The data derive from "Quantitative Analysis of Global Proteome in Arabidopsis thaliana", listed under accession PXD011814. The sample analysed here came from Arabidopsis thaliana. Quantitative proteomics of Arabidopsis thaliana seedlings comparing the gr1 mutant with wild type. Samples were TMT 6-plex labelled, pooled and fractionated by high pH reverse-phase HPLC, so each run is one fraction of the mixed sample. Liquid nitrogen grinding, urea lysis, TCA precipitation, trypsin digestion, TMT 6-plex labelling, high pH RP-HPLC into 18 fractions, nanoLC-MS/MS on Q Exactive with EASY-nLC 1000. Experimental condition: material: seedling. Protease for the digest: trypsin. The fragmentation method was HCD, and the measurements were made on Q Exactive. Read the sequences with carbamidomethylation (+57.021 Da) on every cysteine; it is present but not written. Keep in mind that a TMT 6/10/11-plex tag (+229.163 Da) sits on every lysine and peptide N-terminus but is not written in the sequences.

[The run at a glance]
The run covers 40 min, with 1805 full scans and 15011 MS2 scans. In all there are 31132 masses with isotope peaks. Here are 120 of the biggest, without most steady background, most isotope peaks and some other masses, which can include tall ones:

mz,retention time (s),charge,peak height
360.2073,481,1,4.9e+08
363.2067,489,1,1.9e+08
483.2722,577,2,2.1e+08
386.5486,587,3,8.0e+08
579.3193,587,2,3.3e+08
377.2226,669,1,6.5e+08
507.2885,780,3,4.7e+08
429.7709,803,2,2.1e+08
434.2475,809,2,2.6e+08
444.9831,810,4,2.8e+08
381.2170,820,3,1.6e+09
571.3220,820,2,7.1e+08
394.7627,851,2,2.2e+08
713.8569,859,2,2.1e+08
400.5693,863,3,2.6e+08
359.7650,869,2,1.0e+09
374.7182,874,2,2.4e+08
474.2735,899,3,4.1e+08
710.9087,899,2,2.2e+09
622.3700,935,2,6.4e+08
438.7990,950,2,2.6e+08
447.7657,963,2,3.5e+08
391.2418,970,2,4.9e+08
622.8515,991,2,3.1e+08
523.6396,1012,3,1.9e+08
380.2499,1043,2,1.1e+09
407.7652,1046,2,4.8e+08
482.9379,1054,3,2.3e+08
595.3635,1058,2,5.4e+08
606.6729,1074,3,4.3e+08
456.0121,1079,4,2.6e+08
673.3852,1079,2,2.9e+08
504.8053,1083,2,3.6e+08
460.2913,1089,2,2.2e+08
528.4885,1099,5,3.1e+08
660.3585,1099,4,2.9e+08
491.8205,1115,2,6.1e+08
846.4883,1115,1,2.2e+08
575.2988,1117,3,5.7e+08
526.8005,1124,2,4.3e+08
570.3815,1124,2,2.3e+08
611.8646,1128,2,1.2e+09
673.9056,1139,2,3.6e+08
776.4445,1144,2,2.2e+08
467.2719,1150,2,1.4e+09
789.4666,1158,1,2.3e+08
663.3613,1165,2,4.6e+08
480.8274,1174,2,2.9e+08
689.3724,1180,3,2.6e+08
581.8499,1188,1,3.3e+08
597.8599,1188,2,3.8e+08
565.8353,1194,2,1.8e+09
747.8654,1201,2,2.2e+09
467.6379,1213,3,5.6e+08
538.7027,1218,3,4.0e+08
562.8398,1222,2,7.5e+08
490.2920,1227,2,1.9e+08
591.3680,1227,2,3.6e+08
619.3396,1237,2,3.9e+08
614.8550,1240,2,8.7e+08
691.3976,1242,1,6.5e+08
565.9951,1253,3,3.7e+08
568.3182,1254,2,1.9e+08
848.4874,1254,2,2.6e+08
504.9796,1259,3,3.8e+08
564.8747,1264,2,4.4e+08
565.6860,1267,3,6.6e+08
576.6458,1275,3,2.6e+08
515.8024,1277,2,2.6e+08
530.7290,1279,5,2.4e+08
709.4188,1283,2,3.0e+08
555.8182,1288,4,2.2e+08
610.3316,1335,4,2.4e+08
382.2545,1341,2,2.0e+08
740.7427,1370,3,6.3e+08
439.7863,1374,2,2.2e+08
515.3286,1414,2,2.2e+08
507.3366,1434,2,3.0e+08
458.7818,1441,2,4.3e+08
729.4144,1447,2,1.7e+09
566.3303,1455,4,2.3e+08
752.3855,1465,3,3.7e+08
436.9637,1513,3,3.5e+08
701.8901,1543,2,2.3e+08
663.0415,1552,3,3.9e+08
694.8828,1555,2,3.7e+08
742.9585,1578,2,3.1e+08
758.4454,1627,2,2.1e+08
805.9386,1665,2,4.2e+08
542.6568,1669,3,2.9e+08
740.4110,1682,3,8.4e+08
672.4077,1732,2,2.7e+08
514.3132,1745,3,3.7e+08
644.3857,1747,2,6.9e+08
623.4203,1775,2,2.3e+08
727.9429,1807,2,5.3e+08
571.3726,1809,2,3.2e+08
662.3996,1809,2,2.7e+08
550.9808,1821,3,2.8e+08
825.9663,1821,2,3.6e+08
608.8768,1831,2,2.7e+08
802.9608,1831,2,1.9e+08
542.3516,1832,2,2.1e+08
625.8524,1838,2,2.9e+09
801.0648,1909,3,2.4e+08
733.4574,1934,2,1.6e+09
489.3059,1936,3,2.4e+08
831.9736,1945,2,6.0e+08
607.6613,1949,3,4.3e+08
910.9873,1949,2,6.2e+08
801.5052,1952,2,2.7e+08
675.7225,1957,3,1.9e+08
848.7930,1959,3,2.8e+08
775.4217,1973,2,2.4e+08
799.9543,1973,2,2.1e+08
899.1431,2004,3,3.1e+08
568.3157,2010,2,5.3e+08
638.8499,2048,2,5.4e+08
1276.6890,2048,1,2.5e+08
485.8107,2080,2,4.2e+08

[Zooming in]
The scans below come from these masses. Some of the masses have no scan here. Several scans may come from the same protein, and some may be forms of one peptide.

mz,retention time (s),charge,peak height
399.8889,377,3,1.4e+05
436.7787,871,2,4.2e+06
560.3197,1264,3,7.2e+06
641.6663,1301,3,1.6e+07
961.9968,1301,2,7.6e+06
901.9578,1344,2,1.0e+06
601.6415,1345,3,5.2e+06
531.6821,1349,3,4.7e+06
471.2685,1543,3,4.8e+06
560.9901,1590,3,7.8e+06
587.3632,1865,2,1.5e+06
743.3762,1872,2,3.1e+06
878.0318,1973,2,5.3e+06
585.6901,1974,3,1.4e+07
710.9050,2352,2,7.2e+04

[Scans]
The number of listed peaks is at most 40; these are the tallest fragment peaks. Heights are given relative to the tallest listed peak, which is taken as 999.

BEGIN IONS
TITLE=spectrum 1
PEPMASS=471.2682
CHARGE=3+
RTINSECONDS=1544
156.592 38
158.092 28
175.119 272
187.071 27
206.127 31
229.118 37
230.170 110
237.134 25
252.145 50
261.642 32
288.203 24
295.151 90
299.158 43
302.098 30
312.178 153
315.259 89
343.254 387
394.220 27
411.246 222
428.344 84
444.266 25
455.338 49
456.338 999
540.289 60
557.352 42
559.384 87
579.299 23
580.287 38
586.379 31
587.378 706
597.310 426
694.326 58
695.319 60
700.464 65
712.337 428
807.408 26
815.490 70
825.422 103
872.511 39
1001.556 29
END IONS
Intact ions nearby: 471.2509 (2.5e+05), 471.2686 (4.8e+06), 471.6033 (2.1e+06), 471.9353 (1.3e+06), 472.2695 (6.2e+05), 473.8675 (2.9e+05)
Peptide: LLMLDGEVHR - 99%
From: DNA repair protein recA homolog 1, chloroplastic (RECA, Q39199)
Fragment annotation:
456.338	b2
587.378	b3
712.337	y6
597.310	y5
343.254	b1
175.119	y1
411.246	y3
312.178	y2
230.170	tag ion
825.422	y7
295.151	y2-NH3
315.259	a1
559.384	a3
428.344	a2
815.490	b5
700.464	b4
540.289	y4
694.326	y6-H2O
299.158	y5^2
872.511	b6
580.287	y5-NH3
156.592	y2^2
229.118	int LD
261.642	y4-H2O^2
206.127	y3^2
302.098	int DGE
1001.556	b7
158.092	y1-NH3
187.071	int GE
394.220	y3-NH3
807.408	y7-H2O
237.134	int VH
579.299	y5-H2O

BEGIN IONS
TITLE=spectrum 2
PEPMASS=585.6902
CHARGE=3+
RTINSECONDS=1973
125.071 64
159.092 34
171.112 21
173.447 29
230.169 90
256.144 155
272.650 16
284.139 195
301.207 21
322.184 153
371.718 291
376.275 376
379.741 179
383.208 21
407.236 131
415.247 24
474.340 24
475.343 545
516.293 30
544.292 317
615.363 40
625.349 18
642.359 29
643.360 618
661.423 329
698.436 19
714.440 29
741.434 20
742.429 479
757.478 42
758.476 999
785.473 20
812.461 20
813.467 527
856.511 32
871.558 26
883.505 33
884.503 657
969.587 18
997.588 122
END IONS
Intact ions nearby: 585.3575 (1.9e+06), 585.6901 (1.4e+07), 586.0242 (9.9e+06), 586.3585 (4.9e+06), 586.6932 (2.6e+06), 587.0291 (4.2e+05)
Peptide: ANEVVAALPWVK - 99%
From: Fe-S cluster assembly factor HCF101, chloroplastic (HCF101, Q6STH5)
Fragment annotation:
758.476	y4
884.503	b7
643.360	b4
475.343	y2
813.467	b6
742.429	b5
376.275	y1
661.423	y3
544.292	b3
284.139	int PW
379.741	y4^2
256.144	int PW-CO
997.588	b8
230.169	tag ion
615.363	a4
159.092	imm W
856.511	a7
516.293	a3
871.558	y5
415.247	b2
301.207	b1
171.112	int VA
383.208	int PWV
785.473	a6
969.587	a8
625.349	b4-H2O

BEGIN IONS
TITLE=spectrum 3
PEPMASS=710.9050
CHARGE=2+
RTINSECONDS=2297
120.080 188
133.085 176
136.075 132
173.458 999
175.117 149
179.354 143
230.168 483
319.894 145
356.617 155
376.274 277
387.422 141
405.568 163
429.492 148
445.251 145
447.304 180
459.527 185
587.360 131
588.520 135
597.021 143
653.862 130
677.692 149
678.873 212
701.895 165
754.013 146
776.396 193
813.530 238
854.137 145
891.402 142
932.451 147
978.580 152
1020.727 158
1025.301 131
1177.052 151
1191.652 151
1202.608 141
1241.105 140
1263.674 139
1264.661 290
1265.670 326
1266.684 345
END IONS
Peptide: none found

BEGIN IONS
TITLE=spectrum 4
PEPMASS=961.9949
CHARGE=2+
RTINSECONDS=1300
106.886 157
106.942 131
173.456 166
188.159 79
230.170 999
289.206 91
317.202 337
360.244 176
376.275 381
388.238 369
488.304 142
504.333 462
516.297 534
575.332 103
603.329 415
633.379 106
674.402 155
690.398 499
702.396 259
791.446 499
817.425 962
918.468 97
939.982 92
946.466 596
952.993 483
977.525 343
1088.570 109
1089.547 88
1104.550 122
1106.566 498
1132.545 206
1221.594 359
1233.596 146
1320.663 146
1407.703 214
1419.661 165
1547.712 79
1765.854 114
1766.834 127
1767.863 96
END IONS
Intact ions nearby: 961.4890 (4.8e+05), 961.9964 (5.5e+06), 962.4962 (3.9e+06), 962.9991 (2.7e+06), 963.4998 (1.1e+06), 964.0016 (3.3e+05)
Peptide: SAQSVDEWTGEQK - 99%
From: Fe-S cluster assembly factor HCF101, chloroplastic (HCF101, Q6STH5)
Fragment annotation:
230.170	tag ion
817.425	b6
946.466	b7
516.297	b3
690.398	y4
791.446	y5
1106.566	y7
952.993	p-H2O^2
504.333	y2
603.329	b4
376.275	y1
388.238	b2
1221.594	y8
977.525	y6
317.202	b1
702.396	b5
1407.703	y10
1132.545	b8
360.244	a2
1419.661	b11
674.402	a5
1233.596	b9
1320.663	y9
488.304	a3
1104.550	a8
633.379	y3
575.332	a4
918.468	a7
289.206	a1
1089.547	y7-NH3
1547.712	b12

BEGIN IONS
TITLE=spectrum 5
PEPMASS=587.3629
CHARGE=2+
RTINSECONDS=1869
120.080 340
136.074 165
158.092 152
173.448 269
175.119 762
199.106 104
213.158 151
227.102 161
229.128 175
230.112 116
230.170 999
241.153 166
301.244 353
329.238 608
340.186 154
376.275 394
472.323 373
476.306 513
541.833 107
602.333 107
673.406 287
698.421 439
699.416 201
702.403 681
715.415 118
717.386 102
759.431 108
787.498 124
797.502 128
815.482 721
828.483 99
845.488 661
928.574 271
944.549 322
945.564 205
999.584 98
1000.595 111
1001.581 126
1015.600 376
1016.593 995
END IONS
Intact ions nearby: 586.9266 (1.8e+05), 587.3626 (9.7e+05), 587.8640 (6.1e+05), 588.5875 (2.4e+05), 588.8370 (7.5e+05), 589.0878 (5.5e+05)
Peptide: VLSTGQLAR - 50%
From: hypothetical protein (AT9943_LOCUS15714, A0A7G2EYC7), if the peptide is right
Fragment annotation:
230.170	tag ion
175.119	y1
815.482	b6
845.488	y8
329.238	b1
301.244	a1
928.574	b7
229.128	y2-NH3
158.092	y1-NH3
1000.595	b8 iso1
999.584	b8

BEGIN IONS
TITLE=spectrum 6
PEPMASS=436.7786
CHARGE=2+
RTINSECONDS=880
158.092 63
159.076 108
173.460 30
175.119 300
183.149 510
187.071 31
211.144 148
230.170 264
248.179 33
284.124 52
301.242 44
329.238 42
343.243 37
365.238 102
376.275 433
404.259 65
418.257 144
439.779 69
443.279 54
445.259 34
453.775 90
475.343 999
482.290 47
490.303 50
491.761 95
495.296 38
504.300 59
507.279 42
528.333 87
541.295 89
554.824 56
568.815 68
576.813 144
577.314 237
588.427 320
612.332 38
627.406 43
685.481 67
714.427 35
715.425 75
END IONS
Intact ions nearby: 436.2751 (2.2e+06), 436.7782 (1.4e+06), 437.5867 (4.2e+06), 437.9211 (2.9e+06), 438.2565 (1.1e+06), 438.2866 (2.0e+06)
Peptide: ALGGVAR - 45%; else GIAGVAR - 10%
Fragment annotation under the best match:
175.119	y1
230.170	tag ion
528.333	b4
158.092	y1-NH3
627.406	b5

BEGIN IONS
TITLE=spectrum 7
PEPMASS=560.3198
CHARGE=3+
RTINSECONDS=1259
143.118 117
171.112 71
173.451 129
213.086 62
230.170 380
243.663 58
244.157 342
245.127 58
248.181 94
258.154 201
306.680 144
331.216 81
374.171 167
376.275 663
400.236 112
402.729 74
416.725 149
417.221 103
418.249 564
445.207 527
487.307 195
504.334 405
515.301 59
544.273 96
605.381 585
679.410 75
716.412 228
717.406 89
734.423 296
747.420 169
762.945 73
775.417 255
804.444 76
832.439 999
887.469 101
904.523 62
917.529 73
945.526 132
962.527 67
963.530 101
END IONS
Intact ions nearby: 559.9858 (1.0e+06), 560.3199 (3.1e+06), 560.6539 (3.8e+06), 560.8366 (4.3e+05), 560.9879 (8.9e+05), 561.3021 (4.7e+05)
Peptide: TSPPYGLETQK - 99%
From: Jacalin-related lectin 33 (JAL33, O04311)
Fragment annotation:
832.439	b6
376.275	y1
605.381	y3
418.249	b2
445.207	int SPPY
504.334	y2
230.170	tag ion
244.157	y2-NH3^2
734.423	y4
775.417	b5
716.412	y4-H2O
487.307	a3
747.420	a5
945.526	b7
143.118	int GL-CO
400.236	b2-H2O
331.216	b1
804.444	a6
917.529	a7
171.112	int GL
904.523	y6
515.301	b3

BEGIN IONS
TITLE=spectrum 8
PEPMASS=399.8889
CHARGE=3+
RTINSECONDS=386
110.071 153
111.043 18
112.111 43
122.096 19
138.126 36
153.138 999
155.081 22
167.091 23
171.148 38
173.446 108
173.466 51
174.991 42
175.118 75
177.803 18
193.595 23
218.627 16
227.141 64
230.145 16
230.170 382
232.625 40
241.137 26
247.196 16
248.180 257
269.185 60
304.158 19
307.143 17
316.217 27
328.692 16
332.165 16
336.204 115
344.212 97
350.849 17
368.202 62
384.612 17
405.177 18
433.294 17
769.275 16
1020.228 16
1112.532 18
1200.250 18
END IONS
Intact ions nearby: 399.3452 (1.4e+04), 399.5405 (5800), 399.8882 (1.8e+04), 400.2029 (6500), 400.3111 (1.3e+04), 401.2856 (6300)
Peptide: no confident match

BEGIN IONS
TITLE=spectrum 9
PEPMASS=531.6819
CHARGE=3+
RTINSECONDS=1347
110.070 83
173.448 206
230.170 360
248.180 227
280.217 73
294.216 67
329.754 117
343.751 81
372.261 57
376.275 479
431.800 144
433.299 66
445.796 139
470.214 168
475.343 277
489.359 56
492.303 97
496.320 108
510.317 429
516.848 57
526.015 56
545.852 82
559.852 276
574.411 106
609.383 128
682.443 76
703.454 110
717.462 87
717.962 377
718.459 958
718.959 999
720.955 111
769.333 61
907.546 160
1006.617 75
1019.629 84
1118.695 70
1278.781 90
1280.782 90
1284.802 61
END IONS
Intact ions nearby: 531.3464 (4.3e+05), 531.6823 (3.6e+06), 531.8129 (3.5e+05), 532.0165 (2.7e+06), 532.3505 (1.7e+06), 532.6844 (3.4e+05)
Peptide: KVGFEVVK - 99%
From: 24-methylenesterol C-methyltransferase 3 (SMT3, Q94JS4)
Fragment annotation:
376.275	y1
510.317	b5^2
230.170	tag ion
475.343	y2
559.852	b6^2
907.546	y6
445.796	b4^2
609.383	b7^2
703.454	y4
574.411	y3
1019.629	b5
343.751	b2^2
1006.617	y7
1118.695	b6
294.216	b1^2
372.261	b3^2

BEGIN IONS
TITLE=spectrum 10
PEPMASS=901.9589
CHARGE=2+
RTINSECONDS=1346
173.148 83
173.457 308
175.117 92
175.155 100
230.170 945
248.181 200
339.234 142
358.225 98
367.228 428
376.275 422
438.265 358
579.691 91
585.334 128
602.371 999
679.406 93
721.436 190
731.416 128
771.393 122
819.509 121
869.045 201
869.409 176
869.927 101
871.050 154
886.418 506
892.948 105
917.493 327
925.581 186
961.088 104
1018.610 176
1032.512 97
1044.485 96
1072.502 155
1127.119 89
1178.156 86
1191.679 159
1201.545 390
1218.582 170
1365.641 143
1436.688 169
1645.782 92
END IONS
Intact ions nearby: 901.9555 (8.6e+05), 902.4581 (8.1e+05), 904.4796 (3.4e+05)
Peptide: HAFGEDWEPEK - 99%
From: hypothetical protein (AT9943_LOCUS2598, A0A7G2DWT3)
Fragment annotation:
602.371	y3
230.170	tag ion
886.418	b6
367.228	b1
376.275	y1
1201.545	b8
438.265	b2
917.493	y5
1218.582	y8
1436.688	y10
1072.502	b7
1365.641	y9
339.234	a1
731.416	y4
585.334	b3
771.393	b5
892.948	p-H2O^2
1032.512	y6

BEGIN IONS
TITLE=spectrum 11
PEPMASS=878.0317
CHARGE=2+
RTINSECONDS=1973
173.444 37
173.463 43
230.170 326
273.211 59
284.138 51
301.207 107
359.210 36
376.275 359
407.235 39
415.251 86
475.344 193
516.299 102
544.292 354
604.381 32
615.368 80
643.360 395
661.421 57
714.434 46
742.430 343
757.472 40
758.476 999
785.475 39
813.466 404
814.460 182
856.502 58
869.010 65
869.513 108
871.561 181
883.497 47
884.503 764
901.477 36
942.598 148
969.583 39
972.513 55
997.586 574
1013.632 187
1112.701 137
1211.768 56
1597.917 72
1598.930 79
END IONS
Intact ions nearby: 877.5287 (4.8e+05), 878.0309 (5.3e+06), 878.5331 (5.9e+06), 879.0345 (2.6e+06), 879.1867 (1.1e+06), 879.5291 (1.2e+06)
The same neutral mass as scan 2, in a different charge state and at about the same time. Shared peaks include scan 2's b6, b7, b8, y1, y2, y3, y4 and y5.
Peptide: ANEVVAALPWVK - 99%
From: Fe-S cluster assembly factor HCF101, chloroplastic (HCF101, Q6STH5)
Fragment annotation:
758.476	y4
884.503	b7
997.586	b8
813.466	b6
643.360	b4
376.275	y1
544.292	b3
742.430	b5
230.170	tag ion
475.344	y2
1013.632	y7
871.561	y5
942.598	y6
1112.701	y8
869.513	p-NH3^2
301.207	b1
516.299	a3
415.251	b2
615.368	a4
273.211	a1
661.421	y3
1211.768	y9
284.138	int PW
714.434	a5
785.475	a6

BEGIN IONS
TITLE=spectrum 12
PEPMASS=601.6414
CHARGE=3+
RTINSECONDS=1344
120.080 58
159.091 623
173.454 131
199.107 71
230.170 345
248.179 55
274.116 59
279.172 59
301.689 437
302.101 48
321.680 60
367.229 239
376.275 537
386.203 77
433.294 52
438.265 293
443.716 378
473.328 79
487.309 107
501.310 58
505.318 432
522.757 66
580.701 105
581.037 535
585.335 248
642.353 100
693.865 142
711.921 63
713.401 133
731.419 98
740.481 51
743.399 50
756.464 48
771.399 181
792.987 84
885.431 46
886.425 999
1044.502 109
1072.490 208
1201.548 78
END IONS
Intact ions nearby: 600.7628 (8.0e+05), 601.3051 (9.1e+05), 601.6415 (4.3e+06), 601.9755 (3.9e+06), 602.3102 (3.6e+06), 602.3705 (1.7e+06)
Same neutral mass as scan 10, at another charge and at about the same time. The peaks in common include that scan's b1, b2, b3, b5, b6, b8, y1 and y4.
Peptide: HAFGEDWEPEK - 99%
From: hypothetical protein (AT9943_LOCUS2598, A0A7G2DWT3)
Fragment annotation:
886.425	b6
159.091	imm W
376.275	y1
301.689	y3^2
505.318	y2
443.716	b6^2
230.170	tag ion
438.265	b2
585.335	b3
367.229	b1
771.399	b5
713.401	y4-H2O
487.309	y2-H2O
642.353	b4
731.419	y4
1201.548	b8
386.203	b5^2
321.680	b4^2
120.080	imm F
743.399	a5
302.101	int GED

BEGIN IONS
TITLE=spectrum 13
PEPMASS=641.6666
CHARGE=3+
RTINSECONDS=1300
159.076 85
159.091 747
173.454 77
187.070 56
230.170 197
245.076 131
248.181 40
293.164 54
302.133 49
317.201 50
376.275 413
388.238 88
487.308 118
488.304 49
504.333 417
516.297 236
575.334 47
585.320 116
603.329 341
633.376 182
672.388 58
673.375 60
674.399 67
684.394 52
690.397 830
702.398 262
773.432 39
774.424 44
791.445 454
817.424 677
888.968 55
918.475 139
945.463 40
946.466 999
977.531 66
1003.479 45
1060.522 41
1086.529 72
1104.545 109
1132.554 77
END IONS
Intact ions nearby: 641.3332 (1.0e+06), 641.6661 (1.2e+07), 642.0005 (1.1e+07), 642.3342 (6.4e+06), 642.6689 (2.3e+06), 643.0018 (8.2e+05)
The same neutral mass as scan 4, at another charge and at about the same time. Shared peaks include that scan's b7, b8, y1, y2, y3, y4, y5 and y6.
Peptide: SAQSVDEWTGEQK - 99%
From: Fe-S cluster assembly factor HCF101, chloroplastic (HCF101, Q6STH5)
Fragment annotation:
946.466	b7
690.397	y4
159.091	imm W
817.424	b6
791.445	y5
504.333	y2
376.275	y1
603.329	b4
702.398	b5
516.297	b3
230.170	tag ion
633.376	y3
918.475	a7
245.076	int DE
487.308	y2-NH3
585.320	b4-H2O
1104.545	a8
388.238	b2
159.076	int TG
1132.554	b8
674.399	a5
977.531	y6
673.375	y4-NH3
672.388	y4-H2O
187.070	int GE
317.201	b1
302.133	int SVD
488.304	a3
575.334	a4
774.424	y5-NH3
773.432	y5-H2O

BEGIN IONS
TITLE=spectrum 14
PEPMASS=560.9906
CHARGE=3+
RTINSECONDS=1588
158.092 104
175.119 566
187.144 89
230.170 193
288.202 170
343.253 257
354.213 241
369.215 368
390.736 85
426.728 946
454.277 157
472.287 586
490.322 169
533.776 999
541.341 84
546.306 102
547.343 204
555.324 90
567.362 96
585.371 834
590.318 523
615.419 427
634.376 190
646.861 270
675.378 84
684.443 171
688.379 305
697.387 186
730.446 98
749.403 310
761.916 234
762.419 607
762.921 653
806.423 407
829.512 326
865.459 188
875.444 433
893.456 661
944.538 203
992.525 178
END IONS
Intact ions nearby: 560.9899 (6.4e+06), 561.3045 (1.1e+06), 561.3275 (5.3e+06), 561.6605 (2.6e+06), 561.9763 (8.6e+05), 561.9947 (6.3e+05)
Peptide: IFGSDGLIITM[Oxidation]LR - 99%
From: Jacalin-related lectin 33 (JAL33, O04311)
Fragment annotation:
585.371	y5-CH4SO
472.287	y4-CH4SO
175.119	y1
806.423	b6
749.403	b5
343.253	b1
547.343	b3
230.170	tag ion
634.376	b4
288.202	y2
490.322	b2
158.092	y1-NH3

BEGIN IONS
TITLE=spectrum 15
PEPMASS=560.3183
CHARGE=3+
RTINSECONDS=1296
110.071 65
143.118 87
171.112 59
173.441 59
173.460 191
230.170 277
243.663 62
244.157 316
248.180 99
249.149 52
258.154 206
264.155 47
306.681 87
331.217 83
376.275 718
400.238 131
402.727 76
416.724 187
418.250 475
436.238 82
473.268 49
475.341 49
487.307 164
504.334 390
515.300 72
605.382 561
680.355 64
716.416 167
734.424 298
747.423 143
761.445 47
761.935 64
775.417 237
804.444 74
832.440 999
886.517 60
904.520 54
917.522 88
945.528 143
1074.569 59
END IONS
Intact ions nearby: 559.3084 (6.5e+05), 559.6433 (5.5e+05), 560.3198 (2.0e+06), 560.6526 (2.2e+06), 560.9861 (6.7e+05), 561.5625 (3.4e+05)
Same precursor as scan 7. The peaks in common include scan 7's b5, b6, b7, y1, y2, y3, y4 and y6.
Peptide: TSPPYGLETQK - 99%
From: Jacalin-related lectin 33 (JAL33, O04311)
Fragment annotation:
832.440	b6
376.275	y1
605.382	y3
418.250	b2
504.334	y2
244.157	y2-NH3^2
734.424	y4
230.170	tag ion
775.417	b5
716.416	y4-H2O
487.307	a3
945.528	b7
747.423	a5
400.238	b2-H2O
917.522	a7
143.118	int GL-CO
331.217	b1
804.444	a6
515.300	b3
886.517	y6-H2O
171.112	int GL
1074.569	b8
904.520	y6

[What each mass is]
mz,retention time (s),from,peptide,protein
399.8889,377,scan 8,not assigned,-
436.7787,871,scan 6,ALGGVAR (only a guess),-
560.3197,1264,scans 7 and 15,TSPPYGLETQK,JAL33
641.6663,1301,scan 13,SAQSVDEWTGEQK,HCF101
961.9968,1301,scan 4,SAQSVDEWTGEQK,HCF101
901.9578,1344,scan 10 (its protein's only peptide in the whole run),HAFGEDWEPEK,hypothetical protein (A0A7G2DWT3) (rests on one peptide)
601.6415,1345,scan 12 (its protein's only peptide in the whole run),HAFGEDWEPEK,hypothetical protein (A0A7G2DWT3) (rests on one peptide)
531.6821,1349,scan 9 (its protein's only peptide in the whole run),KVGFEVVK,SMT3 (rests on one peptide)
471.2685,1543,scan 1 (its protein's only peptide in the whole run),LLMLDGEVHR,RECA (rests on one peptide)
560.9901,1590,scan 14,IFGSDGLIITM[Oxidation]LR,JAL33
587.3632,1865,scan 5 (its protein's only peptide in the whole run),VLSTGQLAR (uncertain),"hypothetical protein (A0A7G2EYC7), if the peptide is right (rests on one peptide)"
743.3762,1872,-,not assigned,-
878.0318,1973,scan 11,ANEVVAALPWVK,HCF101
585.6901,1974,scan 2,ANEVVAALPWVK,HCF101
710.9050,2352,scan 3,not assigned,-

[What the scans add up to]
- Scans 2, 4, 11 and 13: 2 peptides of Fe-S cluster assembly factor HCF101, chloroplastic (HCF101, Q6STH5). These scans cover residues 138-149 and 463-475 of its 532 residues.
- Scans 7, 14 and 15: 2 peptides of Jacalin-related lectin 33 (JAL33, O04311). These scans cover residues 104-114 and 237-249 of its 300 residues.